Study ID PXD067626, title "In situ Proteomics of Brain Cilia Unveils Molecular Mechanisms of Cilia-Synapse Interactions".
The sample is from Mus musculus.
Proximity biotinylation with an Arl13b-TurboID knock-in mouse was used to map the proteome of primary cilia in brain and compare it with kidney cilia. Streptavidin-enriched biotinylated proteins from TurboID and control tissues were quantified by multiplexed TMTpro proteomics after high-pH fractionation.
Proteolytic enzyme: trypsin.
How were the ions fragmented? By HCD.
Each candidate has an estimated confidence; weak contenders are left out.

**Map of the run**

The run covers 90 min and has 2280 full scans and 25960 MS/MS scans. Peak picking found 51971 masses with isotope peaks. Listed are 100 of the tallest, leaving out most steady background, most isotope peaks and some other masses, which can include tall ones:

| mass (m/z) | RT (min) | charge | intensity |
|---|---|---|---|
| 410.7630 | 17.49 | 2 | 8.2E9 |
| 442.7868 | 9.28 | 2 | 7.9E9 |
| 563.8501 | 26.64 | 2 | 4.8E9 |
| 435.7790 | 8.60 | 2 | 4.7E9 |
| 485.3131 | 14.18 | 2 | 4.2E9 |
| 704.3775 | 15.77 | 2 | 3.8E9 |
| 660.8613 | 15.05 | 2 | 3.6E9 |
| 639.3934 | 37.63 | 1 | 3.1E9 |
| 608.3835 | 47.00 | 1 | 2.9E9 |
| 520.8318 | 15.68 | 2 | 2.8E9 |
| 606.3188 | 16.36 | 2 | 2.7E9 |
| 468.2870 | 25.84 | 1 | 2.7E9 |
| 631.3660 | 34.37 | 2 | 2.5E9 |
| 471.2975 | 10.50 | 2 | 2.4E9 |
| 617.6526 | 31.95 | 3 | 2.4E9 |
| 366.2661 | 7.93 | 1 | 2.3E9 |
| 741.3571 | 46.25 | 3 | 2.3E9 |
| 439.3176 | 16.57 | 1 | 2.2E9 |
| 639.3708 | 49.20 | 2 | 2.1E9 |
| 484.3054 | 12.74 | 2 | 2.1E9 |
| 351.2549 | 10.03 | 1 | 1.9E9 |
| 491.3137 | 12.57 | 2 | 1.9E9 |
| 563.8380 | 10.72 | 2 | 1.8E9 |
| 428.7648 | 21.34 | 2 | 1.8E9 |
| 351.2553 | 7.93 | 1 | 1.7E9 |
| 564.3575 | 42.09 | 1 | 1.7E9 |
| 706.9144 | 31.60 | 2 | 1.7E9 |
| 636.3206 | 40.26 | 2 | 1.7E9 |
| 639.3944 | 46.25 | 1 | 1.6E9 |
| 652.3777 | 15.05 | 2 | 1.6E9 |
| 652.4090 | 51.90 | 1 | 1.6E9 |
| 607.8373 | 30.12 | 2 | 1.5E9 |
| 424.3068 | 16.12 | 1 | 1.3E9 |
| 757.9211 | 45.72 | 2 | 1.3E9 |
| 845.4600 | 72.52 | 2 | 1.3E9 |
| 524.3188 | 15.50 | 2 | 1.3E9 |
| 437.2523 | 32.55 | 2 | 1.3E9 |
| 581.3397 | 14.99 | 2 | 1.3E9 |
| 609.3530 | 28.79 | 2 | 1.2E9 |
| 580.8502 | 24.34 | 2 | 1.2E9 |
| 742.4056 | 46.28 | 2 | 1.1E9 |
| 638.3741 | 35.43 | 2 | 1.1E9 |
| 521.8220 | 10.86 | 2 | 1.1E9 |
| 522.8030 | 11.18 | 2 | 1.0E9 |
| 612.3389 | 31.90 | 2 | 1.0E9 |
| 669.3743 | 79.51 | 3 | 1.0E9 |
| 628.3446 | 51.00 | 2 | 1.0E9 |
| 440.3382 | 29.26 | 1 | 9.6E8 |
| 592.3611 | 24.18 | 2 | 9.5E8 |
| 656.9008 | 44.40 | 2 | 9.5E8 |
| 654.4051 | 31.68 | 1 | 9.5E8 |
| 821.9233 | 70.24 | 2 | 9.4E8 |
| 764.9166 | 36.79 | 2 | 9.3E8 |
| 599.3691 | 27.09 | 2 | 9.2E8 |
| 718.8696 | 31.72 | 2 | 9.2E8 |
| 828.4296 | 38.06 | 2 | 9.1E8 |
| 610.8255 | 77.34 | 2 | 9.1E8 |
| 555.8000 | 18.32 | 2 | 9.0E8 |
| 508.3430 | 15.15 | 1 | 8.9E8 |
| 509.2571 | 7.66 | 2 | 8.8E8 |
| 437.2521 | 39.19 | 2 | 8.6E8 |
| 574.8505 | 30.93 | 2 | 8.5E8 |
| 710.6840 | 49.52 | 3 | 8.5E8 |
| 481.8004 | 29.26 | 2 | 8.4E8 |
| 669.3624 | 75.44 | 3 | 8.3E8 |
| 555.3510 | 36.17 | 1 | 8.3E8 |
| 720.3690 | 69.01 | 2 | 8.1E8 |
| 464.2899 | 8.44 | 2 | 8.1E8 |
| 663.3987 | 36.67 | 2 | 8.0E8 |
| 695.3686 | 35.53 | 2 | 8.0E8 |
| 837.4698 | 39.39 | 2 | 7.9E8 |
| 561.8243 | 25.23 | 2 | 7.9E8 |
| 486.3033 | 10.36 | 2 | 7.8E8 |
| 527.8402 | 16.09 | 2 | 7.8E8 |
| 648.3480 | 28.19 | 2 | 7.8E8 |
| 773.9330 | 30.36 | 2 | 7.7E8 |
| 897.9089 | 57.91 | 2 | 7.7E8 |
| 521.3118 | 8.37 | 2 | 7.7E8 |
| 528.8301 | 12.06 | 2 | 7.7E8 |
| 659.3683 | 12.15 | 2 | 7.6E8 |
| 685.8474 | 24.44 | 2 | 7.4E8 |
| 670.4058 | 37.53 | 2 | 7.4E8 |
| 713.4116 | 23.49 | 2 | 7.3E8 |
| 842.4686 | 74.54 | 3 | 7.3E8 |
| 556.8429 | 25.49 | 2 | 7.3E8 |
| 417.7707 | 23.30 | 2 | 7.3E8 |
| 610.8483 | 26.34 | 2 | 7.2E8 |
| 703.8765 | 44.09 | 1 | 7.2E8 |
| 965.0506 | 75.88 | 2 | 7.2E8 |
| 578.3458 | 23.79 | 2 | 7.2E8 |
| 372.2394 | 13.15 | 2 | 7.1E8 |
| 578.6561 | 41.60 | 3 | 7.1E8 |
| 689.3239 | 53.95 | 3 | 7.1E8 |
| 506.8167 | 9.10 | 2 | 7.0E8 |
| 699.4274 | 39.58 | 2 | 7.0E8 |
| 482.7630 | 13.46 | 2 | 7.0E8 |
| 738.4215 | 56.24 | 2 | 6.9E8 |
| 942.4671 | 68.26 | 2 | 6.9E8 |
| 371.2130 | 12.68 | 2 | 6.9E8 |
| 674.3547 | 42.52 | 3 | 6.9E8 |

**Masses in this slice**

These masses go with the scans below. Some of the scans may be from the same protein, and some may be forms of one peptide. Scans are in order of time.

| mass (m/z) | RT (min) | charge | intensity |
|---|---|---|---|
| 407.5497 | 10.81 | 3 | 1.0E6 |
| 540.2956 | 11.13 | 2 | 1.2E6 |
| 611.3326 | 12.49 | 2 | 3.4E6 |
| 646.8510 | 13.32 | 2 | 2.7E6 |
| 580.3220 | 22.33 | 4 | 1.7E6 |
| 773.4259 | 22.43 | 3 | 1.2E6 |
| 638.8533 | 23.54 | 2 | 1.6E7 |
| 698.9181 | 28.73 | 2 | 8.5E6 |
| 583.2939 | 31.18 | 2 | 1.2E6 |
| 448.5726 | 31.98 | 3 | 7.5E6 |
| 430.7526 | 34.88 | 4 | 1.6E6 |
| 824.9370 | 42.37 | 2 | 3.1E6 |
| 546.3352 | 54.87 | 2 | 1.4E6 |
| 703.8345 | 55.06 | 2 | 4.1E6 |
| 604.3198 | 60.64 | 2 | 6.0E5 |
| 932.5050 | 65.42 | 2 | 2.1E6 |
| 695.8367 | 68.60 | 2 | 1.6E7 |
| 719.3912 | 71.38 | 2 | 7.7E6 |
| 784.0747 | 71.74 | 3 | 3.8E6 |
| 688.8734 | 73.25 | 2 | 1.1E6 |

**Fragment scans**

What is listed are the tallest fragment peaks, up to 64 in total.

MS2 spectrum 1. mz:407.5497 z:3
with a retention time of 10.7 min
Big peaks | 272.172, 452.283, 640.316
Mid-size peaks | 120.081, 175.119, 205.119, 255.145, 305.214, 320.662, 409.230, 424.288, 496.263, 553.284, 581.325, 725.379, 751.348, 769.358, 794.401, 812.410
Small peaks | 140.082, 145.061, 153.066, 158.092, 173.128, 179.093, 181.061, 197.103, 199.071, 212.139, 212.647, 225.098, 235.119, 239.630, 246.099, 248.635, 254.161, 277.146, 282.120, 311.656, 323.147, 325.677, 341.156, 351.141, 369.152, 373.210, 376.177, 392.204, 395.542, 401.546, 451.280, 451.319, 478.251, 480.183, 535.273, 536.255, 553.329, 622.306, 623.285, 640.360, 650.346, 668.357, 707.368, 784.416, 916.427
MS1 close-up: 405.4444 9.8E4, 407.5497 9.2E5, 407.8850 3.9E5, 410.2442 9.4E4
Assigned peaks: 175.119 y1, 272.172 y2, 409.230 y3, 205.119 y3^2, 496.263 y4, 248.635 y4^2, 553.284 y5, 277.146 y5^2, 640.316 y6, 320.662 y6^2, 769.358 y7, 452.283 b1, 581.325 b2, 668.357 b3, 725.379 b4, 812.410 b5, 158.092 y1-NH3, 254.161 y2-H2O, 255.145 y2-NH3, 392.204 y3-NH3, 478.251 y4-H2O, 239.630 y4-H2O^2, 535.273 y5-H2O, 536.255 y5-NH3, 622.306 y6-H2O, 623.285 y6-NH3, 311.656 y6-H2O^2, 751.348 y7-H2O, 376.177 y7-H2O^2, 650.346 b3-H2O, 707.368 b4-H2O, 794.401 b5-H2O, 424.288 a1, 553.329 a2, 640.360 a3, 784.416 a5, 401.546 precursor-H2O^3, 145.061 SG internal, 197.103 SH-CO internal, 225.098 SH internal, 235.119 HP internal, 282.120 GSH internal, 369.152 SGSH internal, 120.081 immonium F, 305.214 cleaved tag
Ranking:
* (+304.21)-FESGSHPR: 0.99

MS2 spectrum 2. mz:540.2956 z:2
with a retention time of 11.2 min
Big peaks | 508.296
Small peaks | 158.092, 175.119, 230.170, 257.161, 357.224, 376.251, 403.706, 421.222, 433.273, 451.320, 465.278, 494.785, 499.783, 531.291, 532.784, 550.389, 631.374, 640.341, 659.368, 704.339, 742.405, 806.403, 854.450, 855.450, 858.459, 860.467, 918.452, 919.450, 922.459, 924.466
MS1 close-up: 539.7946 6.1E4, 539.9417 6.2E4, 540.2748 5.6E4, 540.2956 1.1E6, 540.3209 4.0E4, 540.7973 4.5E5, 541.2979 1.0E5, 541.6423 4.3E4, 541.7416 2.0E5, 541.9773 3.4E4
Assigned peaks: 175.119 y1, 421.222 y3, 704.339 y6, 376.251 b1, 433.273 b2, 659.368 b4, 806.403 b5, 158.092 y1-NH3, 257.161 y2-NH3, 357.224 y3-CH4SO, 640.341 y6-CH4SO, 742.405 b5-CH4SO, 631.374 a4, 508.296 precursor-CH4SO^2, 531.291 precursor-H2O^2
Ranking:
* (+304.21)-AGPEM(+15.99)VR: 0.80

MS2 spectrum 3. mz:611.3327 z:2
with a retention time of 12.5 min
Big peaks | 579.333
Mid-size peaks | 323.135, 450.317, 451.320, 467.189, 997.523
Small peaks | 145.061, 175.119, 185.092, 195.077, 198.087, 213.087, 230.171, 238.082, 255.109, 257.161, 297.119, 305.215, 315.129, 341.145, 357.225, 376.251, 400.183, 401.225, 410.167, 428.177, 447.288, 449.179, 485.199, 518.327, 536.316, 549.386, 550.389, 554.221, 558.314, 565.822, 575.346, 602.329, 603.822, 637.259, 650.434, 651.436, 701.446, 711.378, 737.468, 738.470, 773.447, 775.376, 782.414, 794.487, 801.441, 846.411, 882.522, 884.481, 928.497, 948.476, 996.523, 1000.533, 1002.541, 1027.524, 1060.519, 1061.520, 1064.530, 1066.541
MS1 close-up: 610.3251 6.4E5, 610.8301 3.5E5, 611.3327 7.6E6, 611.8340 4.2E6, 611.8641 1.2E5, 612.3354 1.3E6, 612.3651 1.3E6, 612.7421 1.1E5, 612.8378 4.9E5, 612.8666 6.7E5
Assigned peaks: 175.119 y1, 775.376 y7, 846.411 y8, 376.251 b1, 447.288 b2, 518.327 b3, 575.346 b4, 801.441 b6, 948.476 b7, 257.161 y2-NH3, 357.225 y3-CH4SO, 711.378 y7-CH4SO, 782.414 y8-CH4SO, 884.481 b7-CH4SO, 773.447 a6, 579.333 precursor-CH4SO^2, 602.329 precursor-H2O^2, 305.215 cleaved tag
Ranking:
* (+304.21)-AAAGPEM(+15.99)VR: 0.90

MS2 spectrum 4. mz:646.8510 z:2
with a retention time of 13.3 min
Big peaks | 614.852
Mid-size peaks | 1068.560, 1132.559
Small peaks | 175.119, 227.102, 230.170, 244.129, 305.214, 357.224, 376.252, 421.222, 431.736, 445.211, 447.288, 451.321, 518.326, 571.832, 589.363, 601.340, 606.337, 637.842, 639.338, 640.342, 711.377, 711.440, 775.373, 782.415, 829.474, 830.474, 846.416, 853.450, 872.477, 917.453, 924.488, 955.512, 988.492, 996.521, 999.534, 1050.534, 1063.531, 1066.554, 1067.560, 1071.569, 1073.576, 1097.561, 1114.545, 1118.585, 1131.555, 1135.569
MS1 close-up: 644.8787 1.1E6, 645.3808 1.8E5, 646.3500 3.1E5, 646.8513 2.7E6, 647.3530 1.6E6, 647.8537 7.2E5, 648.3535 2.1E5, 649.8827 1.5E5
Against scan 3, this peptide measures about 71.04 Da heavier. The peaks in common include that scan's b1, b2, b3, y1, y7 and y8. Shifted by that mass: that scan's b6 to 872.477 (b7 here).
Assigned peaks: 175.119 y1, 421.222 y3, 775.373 y7, 846.416 y8, 917.453 y9, 376.252 b1, 447.288 b2, 518.326 b3, 589.363 b4, 872.477 b7, 1118.585 b9, 357.224 y3-CH4SO, 640.342 y6-CH4SO, 711.377 y7-CH4SO, 782.415 y8-CH4SO, 853.450 y9-CH4SO, 955.512 b8-CH4SO, 614.852 precursor-CH4SO^2, 637.842 precursor-H2O^2, 305.214 cleaved tag
Ranking:
* (+304.21)-AAAAGPEM(+15.99)VR: 0.99

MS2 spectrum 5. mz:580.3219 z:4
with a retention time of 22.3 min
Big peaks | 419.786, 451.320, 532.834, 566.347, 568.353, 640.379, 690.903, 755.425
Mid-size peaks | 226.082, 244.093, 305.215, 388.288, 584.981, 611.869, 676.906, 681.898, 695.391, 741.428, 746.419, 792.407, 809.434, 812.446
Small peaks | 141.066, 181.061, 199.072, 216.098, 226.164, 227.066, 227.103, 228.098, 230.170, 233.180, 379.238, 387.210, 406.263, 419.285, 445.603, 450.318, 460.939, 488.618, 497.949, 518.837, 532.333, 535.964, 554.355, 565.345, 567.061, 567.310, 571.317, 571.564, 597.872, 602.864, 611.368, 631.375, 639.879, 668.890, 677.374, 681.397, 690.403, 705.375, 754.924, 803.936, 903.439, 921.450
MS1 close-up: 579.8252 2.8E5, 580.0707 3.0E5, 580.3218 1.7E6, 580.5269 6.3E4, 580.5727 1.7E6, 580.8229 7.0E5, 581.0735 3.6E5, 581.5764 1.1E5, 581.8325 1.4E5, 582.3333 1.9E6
Assigned peaks: 451.320 y1, 226.164 y1^2, 566.347 y2, 695.391 y3, 809.434 y4, 406.263 b1, 419.786 b2^2, 532.834 b4^2, 568.353 b5^2, 611.869 b6^2, 640.379 b7^2, 690.903 b8^2, 755.425 b9^2, 812.446 b10^2, 677.374 y3-H2O, 792.407 y4-NH3, 921.450 y5-NH3, 602.864 b6-H2O^2, 631.375 b7-H2O^2, 681.898 b8-H2O^2, 746.419 b9-H2O^2, 803.936 b10-NH3^2, 216.098 ASG internal, 226.082 EN-H2O internal, 227.103 PE internal, 244.093 EN internal, 305.215 cleaved tag
Ranking:
* (+304.21)-TK(+304.21)PEASGTENEDK(+304.21): 0.99

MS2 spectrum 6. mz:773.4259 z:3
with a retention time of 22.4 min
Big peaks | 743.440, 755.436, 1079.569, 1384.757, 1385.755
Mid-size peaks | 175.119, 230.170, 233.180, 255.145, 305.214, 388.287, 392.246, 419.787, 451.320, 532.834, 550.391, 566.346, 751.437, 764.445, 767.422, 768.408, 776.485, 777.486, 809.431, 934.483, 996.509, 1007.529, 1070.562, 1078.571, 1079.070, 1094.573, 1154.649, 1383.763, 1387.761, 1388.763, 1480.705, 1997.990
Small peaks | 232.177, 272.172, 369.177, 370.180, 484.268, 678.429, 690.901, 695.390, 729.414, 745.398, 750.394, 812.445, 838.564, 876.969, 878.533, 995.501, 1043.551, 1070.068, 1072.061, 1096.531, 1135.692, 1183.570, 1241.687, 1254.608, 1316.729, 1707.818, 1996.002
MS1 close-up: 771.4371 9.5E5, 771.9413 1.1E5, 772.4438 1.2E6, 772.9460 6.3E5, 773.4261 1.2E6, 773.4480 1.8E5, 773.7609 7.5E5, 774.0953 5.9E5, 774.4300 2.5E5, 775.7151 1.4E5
Same neutral mass as scan 5, in a different charge state and at about the same time. Recurring here: that scan's b2^2, b4^2, b8^2, b10^2, y1, y2, y3 and y4.
Assigned peaks: 451.320 y1, 566.346 y2, 695.390 y3, 809.431 y4, 1096.531 y7, 1183.570 y8, 1254.608 y9, 1480.705 y11, 838.564 b2, 419.787 b2^2, 532.834 b4^2, 1135.692 b5, 690.901 b8^2, 812.445 b10^2, 876.969 b11^2, 934.483 b12^2, 767.422 precursor-H2O^3, 305.214 cleaved tag
Ranking:
* (+304.21)-TK(+304.21)PEASGTENEDK(+304.21): 0.99

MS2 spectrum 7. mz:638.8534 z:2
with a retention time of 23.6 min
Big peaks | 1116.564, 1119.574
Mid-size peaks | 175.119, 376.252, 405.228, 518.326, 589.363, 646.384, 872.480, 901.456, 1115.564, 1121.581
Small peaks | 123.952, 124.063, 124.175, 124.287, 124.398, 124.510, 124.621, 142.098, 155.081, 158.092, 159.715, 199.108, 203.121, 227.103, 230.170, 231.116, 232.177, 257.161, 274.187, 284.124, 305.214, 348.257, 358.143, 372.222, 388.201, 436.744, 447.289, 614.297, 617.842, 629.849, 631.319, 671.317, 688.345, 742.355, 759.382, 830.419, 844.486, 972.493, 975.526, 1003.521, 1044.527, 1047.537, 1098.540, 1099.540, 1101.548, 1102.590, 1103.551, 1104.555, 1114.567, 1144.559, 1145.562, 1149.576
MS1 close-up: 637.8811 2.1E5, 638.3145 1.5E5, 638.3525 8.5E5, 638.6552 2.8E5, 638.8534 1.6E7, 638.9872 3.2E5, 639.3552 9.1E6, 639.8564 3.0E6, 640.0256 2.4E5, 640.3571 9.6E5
Relative to scan 4, the neutral mass is about 16.00 Da lighter. Shared peaks include scan 4's b1, b2, b3, b4, b7 and y1. Shifted by that mass: that scan's b9 to 1102.590, y3 to 405.228, y7 to 759.382, y8 to 830.419, y9 to 901.456.
Assigned peaks: 175.119 y1, 274.187 y2, 405.228 y3, 631.319 y5, 688.345 y6, 759.382 y7, 830.419 y8, 901.456 y9, 376.252 b1, 447.289 b2, 518.326 b3, 589.363 b4, 646.384 b5, 872.480 b7, 1003.521 b8, 1102.590 b9, 158.092 y1-NH3, 257.161 y2-NH3, 388.201 y3-NH3, 614.297 y5-NH3, 671.317 y6-NH3, 742.355 y7-NH3, 348.257 a1, 844.486 a7, 975.526 a8, 629.849 precursor-H2O^2, 284.124 GPE internal, 358.143 PEM internal, 305.214 cleaved tag
Ranking:
* (+304.21)-AAAAGPEMVR: 0.99

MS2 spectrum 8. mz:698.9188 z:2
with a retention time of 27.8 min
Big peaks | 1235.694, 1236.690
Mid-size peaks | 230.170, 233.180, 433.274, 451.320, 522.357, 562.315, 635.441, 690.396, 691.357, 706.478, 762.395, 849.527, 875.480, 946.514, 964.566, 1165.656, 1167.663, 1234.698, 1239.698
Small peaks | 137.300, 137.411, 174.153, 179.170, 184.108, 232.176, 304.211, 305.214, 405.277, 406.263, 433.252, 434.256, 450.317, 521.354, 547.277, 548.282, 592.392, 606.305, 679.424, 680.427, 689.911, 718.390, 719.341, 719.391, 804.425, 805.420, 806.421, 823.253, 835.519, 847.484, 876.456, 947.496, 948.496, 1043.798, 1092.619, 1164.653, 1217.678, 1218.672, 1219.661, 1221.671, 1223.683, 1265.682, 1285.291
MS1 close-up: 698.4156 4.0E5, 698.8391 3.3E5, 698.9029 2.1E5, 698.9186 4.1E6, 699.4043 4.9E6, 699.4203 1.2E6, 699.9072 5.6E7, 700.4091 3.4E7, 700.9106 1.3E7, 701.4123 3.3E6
Assigned peaks: 451.320 y1, 522.357 y2, 635.441 y3, 706.478 y4, 835.519 y5, 964.566 y6, 433.274 b1, 562.315 b2, 691.357 b3, 762.395 b4, 875.480 b5, 946.514 b6, 405.277 a1, 847.484 a5, 689.911 precursor-H2O^2, 305.214 cleaved tag
Ranking:
* (+304.21)-QEEALAK(+304.21): 0.99

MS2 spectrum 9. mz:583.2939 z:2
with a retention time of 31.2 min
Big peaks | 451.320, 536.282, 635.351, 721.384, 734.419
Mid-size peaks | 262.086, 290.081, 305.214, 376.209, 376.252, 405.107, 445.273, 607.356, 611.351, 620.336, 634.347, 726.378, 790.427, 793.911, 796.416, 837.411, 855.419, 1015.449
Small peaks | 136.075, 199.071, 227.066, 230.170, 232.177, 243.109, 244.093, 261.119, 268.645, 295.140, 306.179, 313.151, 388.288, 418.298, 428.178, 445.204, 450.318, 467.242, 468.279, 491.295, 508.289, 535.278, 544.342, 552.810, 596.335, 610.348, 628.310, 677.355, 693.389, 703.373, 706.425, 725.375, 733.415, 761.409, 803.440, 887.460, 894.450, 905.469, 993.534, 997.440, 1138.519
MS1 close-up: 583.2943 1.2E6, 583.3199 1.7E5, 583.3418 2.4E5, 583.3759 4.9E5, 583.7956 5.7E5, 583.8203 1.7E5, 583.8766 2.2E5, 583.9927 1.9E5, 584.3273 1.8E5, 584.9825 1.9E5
Assigned peaks: none made
Ranking: unassigned

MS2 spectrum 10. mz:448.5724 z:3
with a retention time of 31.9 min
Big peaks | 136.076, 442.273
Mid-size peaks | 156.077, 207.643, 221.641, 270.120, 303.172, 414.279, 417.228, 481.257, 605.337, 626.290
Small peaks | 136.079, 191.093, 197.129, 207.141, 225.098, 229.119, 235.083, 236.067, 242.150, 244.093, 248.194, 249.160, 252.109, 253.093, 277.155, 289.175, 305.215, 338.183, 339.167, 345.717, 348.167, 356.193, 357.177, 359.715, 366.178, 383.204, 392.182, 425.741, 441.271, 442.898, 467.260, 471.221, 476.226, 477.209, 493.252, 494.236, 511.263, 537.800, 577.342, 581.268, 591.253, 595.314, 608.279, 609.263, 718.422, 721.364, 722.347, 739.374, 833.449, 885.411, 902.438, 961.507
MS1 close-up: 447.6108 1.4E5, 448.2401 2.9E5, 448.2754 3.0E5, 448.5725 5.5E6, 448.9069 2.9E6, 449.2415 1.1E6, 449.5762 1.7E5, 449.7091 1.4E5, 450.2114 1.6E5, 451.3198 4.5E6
Assigned peaks: 156.077 y1, 270.120 y2, 383.204 y3, 511.263 y4, 626.290 y5, 739.374 y6, 902.438 y7, 442.273 b1, 221.641 b1^2, 605.337 b2, 303.172 b2^2, 718.422 b3, 359.715 b3^2, 833.449 b4, 417.228 b4^2, 961.507 b5, 481.257 b5^2, 537.800 b6^2, 252.109 y2-H2O, 253.093 y2-NH3, 366.178 y3-NH3, 493.252 y4-H2O, 494.236 y4-NH3, 608.279 y5-H2O, 609.263 y5-NH3, 721.364 y6-H2O, 722.347 y6-NH3, 885.411 y7-NH3, 414.279 a1, 577.342 a2, 442.898 precursor-NH3^3, 229.119 LD internal, 242.150 QL internal, 244.093 DQ internal, 249.160 YL-CO internal, 277.155 YL internal, 356.193 QLN internal, 357.177 LDQ internal, 392.182 YLD internal, 471.221 DQLN internal, 136.076 immonium Y, 305.215 cleaved tag
Ranking:
* (+304.21)-HYLDQLNH: 0.99

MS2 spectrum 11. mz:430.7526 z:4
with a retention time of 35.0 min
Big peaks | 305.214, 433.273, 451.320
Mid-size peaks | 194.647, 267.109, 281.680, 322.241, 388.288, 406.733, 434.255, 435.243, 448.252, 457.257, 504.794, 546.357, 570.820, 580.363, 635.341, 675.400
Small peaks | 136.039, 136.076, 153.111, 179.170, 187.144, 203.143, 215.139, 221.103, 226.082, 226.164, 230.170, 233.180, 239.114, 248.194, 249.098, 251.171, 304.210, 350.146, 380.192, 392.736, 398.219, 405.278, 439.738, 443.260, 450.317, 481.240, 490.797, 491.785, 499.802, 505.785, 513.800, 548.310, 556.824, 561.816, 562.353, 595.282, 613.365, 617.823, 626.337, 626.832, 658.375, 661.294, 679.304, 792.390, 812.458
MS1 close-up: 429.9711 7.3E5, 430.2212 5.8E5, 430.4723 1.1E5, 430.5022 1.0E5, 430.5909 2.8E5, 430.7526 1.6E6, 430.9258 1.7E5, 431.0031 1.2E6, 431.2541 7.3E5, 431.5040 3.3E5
Assigned peaks: 451.320 y1, 226.164 y1^2, 580.363 y2, 433.273 b1, 546.357 b2, 675.400 b3, 812.458 b4, 406.733 b4^2, 457.257 b5^2, 513.800 b6^2, 570.820 b7^2, 635.341 b8^2, 562.353 y2-H2O, 281.680 y2-H2O^2, 658.375 b3-NH3, 398.219 b4-NH3^2, 448.252 b5-H2O^2, 504.794 b6-H2O^2, 561.816 b7-H2O^2, 626.337 b8-H2O^2, 626.832 b8-NH3^2, 405.278 a1, 187.144 TL-CO internal, 215.139 TL internal, 221.103 HT-H2O internal, 239.114 HT internal, 249.098 EH-H2O internal, 267.109 EH internal, 380.192 IEH internal, 481.240 IEHT internal, 305.214 cleaved tag
Ranking:
* (+304.21)-QIEHTLNEK(+304.21): 0.99

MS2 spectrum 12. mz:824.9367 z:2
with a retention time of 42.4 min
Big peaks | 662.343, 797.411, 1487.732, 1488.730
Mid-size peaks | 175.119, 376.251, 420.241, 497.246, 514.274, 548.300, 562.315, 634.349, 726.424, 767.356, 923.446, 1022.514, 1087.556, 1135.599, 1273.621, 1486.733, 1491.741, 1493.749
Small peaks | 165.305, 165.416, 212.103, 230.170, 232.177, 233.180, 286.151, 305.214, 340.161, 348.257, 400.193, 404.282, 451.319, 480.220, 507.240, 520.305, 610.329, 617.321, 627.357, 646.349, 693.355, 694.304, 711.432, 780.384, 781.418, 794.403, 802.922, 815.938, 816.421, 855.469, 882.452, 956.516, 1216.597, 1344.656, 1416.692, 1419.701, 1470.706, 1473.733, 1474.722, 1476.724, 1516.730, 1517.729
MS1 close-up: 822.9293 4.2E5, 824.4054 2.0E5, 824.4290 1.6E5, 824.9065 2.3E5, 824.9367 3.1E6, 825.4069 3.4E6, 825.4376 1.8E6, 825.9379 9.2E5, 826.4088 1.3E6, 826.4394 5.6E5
Assigned peaks: 175.119 y1, 514.274 y4, 627.357 y5, 726.424 y6, 855.469 y7, 956.516 y8, 1087.556 y9, 1216.597 y10, 1273.621 y11, 376.251 b1, 562.315 b3, 693.355 b4, 794.403 b5, 923.446 b6, 1022.514 b7, 1135.599 b8, 286.151 y2-NH3, 400.193 y3-NH3, 497.246 y4-NH3, 610.329 y5-NH3, 348.257 a1, 815.938 precursor-H2O^2, 816.421 precursor-NH3^2, 340.161 PNQ internal, 305.214 cleaved tag
Ranking:
* (+304.21)-AGEMTEVLPNQR: 0.99

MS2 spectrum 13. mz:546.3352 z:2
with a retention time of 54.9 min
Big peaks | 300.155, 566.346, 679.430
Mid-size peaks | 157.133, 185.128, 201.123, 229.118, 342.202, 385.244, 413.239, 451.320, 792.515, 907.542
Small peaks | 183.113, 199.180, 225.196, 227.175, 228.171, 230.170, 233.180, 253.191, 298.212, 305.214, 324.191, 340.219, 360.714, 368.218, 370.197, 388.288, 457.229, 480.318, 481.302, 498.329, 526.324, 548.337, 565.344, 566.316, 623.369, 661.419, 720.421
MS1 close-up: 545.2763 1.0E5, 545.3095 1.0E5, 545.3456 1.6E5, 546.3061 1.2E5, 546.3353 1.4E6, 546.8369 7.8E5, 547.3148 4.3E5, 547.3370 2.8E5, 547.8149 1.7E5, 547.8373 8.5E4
Assigned peaks: 451.320 y1, 566.346 y2, 679.430 y3, 792.515 y4, 907.542 y5, 185.128 b2, 300.155 b3, 413.239 b4, 526.324 b5, 548.337 y2-H2O, 661.419 y3-H2O, 157.133 a2, 385.244 a4, 498.329 a5, 199.180 LL-CO internal, 201.123 LD-CO internal, 227.175 LL internal, 229.118 LD internal, 342.202 LDL internal, 457.229 DLLD internal, 305.214 cleaved tag
Ranking:
* ALDLLDK(+304.21): 0.98

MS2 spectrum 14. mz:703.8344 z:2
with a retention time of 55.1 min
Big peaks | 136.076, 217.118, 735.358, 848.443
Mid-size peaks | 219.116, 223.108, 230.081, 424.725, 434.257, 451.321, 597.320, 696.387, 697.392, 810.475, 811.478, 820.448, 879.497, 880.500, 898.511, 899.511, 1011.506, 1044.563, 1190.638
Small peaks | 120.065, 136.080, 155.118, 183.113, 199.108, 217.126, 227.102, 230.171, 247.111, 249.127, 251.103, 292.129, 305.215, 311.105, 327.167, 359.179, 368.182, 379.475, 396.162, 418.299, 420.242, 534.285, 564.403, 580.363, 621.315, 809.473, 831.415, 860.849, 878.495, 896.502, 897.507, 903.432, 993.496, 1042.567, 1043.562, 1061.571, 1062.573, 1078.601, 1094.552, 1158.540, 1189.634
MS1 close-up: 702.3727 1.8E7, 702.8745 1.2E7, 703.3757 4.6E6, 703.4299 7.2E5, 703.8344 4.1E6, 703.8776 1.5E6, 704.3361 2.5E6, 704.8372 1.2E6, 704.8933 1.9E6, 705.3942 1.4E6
Assigned peaks: 249.127 y2, 396.162 y3, 420.242 b1, 534.285 b2, 621.315 b3, 735.358 b4, 848.443 b5, 1011.506 b6, 1158.540 b7, 831.415 b5-NH3, 993.496 b6-H2O, 820.448 a5, 136.076 immonium Y, 305.215 cleaved tag
Ranking:
* (+304.21)-DNSNLYM(+15.99)VM: 0.99

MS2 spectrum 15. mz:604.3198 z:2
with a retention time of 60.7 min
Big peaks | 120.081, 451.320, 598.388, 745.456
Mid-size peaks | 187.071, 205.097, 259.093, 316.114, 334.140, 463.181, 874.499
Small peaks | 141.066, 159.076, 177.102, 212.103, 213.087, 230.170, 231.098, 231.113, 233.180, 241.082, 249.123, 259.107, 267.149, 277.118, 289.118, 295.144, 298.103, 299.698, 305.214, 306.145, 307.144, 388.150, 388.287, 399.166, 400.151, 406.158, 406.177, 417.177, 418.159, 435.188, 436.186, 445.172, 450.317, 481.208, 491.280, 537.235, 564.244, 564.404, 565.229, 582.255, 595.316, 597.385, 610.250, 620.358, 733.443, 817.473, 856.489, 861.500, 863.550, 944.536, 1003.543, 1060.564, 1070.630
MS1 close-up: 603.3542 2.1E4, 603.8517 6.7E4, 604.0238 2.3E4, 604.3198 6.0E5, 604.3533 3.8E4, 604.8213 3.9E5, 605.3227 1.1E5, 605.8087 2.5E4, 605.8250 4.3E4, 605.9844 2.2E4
Assigned peaks: 451.320 y1, 598.388 y2, 745.456 y3, 874.499 y4, 1003.543 y5, 1060.564 y6, 205.097 b2, 334.140 b3, 463.181 b4, 610.250 b5, 856.489 y4-H2O, 445.172 b4-H2O, 177.102 a2, 306.145 a3, 435.188 a4, 582.255 a5, 595.316 precursor-H2O^2, 159.076 GE-CO internal, 187.071 GE internal, 231.098 EE-CO internal, 241.082 EE-H2O internal, 249.123 EF-CO internal, 259.093 EE internal, 259.107 EF-H2O internal, 267.149 FF-CO internal, 277.118 EF internal, 295.144 FF internal, 298.103 GEE-H2O internal, 316.114 GEE internal, 388.150 EEF-H2O internal, 406.158 EEF internal, 120.081 immonium F, 305.214 cleaved tag
Ranking:
* FGEEFFK(+304.21): 0.99

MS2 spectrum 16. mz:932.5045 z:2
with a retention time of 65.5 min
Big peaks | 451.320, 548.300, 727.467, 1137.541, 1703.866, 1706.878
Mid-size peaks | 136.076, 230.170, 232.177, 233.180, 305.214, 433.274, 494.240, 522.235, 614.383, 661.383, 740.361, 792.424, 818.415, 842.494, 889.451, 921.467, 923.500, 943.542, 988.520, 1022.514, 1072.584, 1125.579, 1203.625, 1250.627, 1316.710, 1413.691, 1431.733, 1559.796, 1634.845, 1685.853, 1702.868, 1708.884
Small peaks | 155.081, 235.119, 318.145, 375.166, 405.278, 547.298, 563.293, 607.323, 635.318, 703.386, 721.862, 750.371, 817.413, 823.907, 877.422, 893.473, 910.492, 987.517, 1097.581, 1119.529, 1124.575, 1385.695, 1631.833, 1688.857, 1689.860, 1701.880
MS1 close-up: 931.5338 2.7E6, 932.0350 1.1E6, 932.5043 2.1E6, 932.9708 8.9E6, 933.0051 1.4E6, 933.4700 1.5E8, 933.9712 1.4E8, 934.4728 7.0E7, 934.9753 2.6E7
Assigned peaks: 451.320 y1, 614.383 y2, 727.467 y3, 842.494 y4, 943.542 y5, 1072.584 y6, 1203.625 y7, 1316.710 y8, 1431.733 y9, 433.274 b1, 548.300 b2, 661.383 b3, 792.424 b4, 921.467 b5, 1022.514 b6, 1137.541 b7, 1250.627 b8, 1413.691 b9, 1119.529 b7-H2O, 405.278 a1, 893.473 a5, 1385.695 a9, 923.500 precursor-H2O^2, 136.076 immonium Y, 305.214 cleaved tag
Ranking:
* (+304.21)-QDLMETDLYK(+304.21): 0.99

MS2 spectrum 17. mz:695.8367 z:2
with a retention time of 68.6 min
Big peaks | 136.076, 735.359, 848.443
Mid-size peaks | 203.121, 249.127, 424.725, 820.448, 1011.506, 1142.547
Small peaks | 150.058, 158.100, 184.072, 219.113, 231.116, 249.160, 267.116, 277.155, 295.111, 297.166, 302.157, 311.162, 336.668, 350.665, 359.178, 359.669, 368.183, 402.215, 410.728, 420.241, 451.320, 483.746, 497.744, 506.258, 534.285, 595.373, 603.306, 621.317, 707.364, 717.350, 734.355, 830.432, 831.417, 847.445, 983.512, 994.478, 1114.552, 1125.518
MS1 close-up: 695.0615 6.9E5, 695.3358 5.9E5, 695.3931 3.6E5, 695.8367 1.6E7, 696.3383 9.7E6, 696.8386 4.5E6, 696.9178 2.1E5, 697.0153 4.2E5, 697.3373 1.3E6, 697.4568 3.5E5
Compared with scan 14, the neutral mass is about 16.00 Da lighter. Recurring here: scan 14's b1, b2, b3, b4, b5, b6 and y2. Moved by the same mass: that scan's b7 to 1142.547.
Assigned peaks: 150.058 y1, 249.127 y2, 420.241 b1, 534.285 b2, 621.317 b3, 735.359 b4, 848.443 b5, 1011.506 b6, 1142.547 b7, 231.116 y2-H2O, 603.306 b3-H2O, 717.350 b4-H2O, 830.432 b5-H2O, 831.417 b5-NH3, 994.478 b6-NH3, 1125.518 b7-NH3, 707.364 a4, 820.448 a5, 983.512 a6, 1114.552 a7, 249.160 LY-CO internal, 267.116 YM-CO internal, 277.155 LY internal, 295.111 YM internal, 136.076 immonium Y
Ranking:
* (+304.21)-DNSNLYMVM: 0.99

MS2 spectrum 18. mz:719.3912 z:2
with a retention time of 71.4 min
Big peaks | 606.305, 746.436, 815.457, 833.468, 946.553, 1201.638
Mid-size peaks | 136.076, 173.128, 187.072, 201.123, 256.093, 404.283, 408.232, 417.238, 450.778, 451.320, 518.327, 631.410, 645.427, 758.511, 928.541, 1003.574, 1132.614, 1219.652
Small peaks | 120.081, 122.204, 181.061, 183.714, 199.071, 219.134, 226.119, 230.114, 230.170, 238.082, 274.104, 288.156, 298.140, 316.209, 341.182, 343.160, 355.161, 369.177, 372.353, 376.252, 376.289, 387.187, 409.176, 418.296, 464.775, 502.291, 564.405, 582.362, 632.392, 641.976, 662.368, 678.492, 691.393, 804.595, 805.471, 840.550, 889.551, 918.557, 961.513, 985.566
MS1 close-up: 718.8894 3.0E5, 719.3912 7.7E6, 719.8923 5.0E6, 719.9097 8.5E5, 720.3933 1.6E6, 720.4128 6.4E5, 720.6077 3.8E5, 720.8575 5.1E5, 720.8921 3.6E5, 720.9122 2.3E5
Assigned peaks: 219.134 y2, 404.283 b1, 518.327 b2, 631.410 b3, 746.436 b4, 833.468 b5, 946.553 b6, 1003.574 b7, 1132.614 b8, 1219.652 b9, 201.123 y2-H2O, 288.156 y3-H2O, 815.457 b5-H2O, 928.541 b6-H2O, 985.566 b7-H2O, 1201.638 b9-H2O, 376.289 a1, 805.471 a5, 918.557 a6, 187.072 GE internal, 256.093 GES-H2O internal, 274.104 GES internal, 343.160 NLD internal, 387.187 SLGE internal
Ranking:
* (+304.21)-VNLDSLGESIS: 0.99

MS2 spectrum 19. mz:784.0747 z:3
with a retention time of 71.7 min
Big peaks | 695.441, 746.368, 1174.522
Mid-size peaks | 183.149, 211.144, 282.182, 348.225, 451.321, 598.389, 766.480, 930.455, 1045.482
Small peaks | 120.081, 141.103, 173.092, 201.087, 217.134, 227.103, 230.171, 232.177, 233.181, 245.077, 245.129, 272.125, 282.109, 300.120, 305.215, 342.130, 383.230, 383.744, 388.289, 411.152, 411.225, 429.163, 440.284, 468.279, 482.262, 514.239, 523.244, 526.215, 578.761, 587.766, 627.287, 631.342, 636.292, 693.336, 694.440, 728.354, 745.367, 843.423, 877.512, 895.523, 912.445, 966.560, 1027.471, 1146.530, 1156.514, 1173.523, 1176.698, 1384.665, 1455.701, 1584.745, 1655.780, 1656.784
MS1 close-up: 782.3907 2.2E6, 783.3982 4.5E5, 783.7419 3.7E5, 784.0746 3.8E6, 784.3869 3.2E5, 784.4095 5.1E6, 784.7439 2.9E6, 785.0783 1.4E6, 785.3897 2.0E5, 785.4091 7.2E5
Assigned peaks: 451.321 y1, 598.389 y2, 695.441 y3, 348.225 y3^2, 766.480 y4, 383.744 y4^2, 895.523 y5, 966.560 y6, 1176.698 y8, 468.279 b1, 631.342 b2, 746.368 b3, 843.423 b4, 930.455 b5, 1045.482 b6, 1174.522 b7, 1384.665 b9, 1455.701 b10, 1584.745 b11, 1655.780 b12, 877.512 y5-H2O, 728.354 b3-H2O, 912.445 b5-H2O, 1027.471 b6-H2O, 1156.514 b7-H2O, 440.284 a1, 1146.530 a7, 173.092 AE-CO internal, 183.149 PI-CO internal, 201.087 AE internal, 211.144 PI internal, 217.134 PF-CO internal, 227.103 EP internal, 245.077 DE internal, 245.129 PF internal, 272.125 AEA internal, 282.109 DPS-H2O internal, 282.182 PIA internal, 300.120 DPS internal, 342.130 DEP internal, 411.225 EPIA internal, 429.163 PSDE internal, 482.262 PIAEA internal, 526.215 PSDEP internal, 120.081 immonium F, 305.215 cleaved tag, 1656.784 b12 iso1
Ranking:
* (+304.21)-YYDPSDEPIAEAPFK(+304.21): 0.99

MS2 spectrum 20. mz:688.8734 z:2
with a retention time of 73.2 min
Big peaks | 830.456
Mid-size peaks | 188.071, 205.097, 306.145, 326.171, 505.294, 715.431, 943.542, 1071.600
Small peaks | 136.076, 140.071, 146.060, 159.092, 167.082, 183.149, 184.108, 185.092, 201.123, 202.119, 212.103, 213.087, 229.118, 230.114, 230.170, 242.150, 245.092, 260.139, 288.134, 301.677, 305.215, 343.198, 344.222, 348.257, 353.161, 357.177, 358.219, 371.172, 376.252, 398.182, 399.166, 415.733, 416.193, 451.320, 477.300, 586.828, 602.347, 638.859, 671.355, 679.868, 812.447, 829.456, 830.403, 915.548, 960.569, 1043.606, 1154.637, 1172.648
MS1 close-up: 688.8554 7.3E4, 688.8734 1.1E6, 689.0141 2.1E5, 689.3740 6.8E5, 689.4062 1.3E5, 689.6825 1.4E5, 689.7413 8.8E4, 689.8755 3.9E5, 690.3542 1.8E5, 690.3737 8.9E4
Assigned peaks: 205.097 y1, 306.145 y2, 376.252 b1, 505.294 b2, 602.347 b3, 715.431 b4, 830.456 b5, 943.542 b6, 1071.600 b7, 1172.648 b8, 288.134 y2-H2O, 416.193 y3-H2O, 812.447 b5-H2O, 1154.637 b8-H2O, 348.257 a1, 477.300 a2, 915.548 a6, 1043.606 a7, 679.868 precursor-H2O^2, 201.123 ID-CO internal, 202.119 QT-CO internal, 212.103 QT-H2O internal, 229.118 ID internal, 230.114 QT internal, 242.150 IQ internal, 326.171 PID internal, 343.198 IQT internal, 357.177 DIQ internal, 159.092 immonium W, 305.215 cleaved tag
Ranking:
* (+304.21)-AEPIDIQTW: 0.99

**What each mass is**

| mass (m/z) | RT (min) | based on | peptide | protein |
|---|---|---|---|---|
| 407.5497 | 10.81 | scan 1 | (+304.21)-FESGSHPR | Gucy1a2 |
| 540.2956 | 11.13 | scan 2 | (+304.21)-AGPEM(+15.99)VR (uncertain) | Mapk1, if the peptide is right |
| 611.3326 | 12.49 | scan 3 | (+304.21)-AAAGPEM(+15.99)VR | Mapk1 |
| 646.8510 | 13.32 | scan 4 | (+304.21)-AAAAGPEM(+15.99)VR | Mapk1 |
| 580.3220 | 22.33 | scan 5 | (+304.21)-TK(+304.21)PEASGTENEDK(+304.21) | Gucy1a2 |
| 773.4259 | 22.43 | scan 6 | (+304.21)-TK(+304.21)PEASGTENEDK(+304.21) | Gucy1a2 |
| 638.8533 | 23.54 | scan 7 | (+304.21)-AAAAGPEMVR | Mapk1 |
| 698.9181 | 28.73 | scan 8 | (+304.21)-QEEALAK(+304.21) | Sec14l2 |
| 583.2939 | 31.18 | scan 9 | unlabelled | - |
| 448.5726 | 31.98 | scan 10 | (+304.21)-HYLDQLNH | Mapk1 (or a close relative) |
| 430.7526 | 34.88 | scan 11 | (+304.21)-QIEHTLNEK(+304.21) | Prkaca (or a close relative) |
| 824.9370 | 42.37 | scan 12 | (+304.21)-AGEMTEVLPNQR | Sec14l2 |
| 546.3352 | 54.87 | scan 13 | ALDLLDK(+304.21) | Mapk1 (or a close relative) |
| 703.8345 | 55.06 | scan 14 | (+304.21)-DNSNLYM(+15.99)VM | Prkaca (or a close relative) |
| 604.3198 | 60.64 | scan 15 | FGEEFFK(+304.21) | Gucy1a2 |
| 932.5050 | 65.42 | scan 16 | (+304.21)-QDLMETDLYK(+304.21) | Mapk1 (or a close relative) |
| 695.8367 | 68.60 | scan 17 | (+304.21)-DNSNLYMVM | Prkaca (or a close relative) |
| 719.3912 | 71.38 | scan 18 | (+304.21)-VNLDSLGESIS | Gucy1a2 |
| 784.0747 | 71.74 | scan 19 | (+304.21)-YYDPSDEPIAEAPFK(+304.21) | Mapk1 |
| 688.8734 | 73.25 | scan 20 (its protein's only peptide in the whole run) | (+304.21)-AEPIDIQTW | Lpgat1 (rests on one peptide) |

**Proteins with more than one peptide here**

- Scans 1, 5, 6, 15 and 18: 4 peptides of Guanylate cyclase soluble subunit alpha-2 (Gucy1a2, F8VQK3). These scans cover residues 83-93, 171-177, 388-400 and 645-652 of its 730 residues.
- Scans 3, 4, 7, 10, 13, 16 and 19: 6 peptides of Mitogen-activated protein kinase 1 (Mapk1, P63085). These scans cover residues 4-13, 103-112, 230-237, 284-290 and 314-328 of its 358 residues. 3 of the peptides could also come from a close relative. Scan 2 may belong here too.
- Scans 8 and 12: 2 peptides of SEC14-like protein 2 (Sec14l2, Q99J08). These scans cover residues 12-18 and 330-341 of its 403 residues.
- Scans 11, 14 and 17: 2 peptides of cAMP-dependent protein kinase catalytic subunit alpha (Prkaca, P05132). These scans cover residues 85-93 and 113-121 of its 351 residues. Each could also come from a close relative.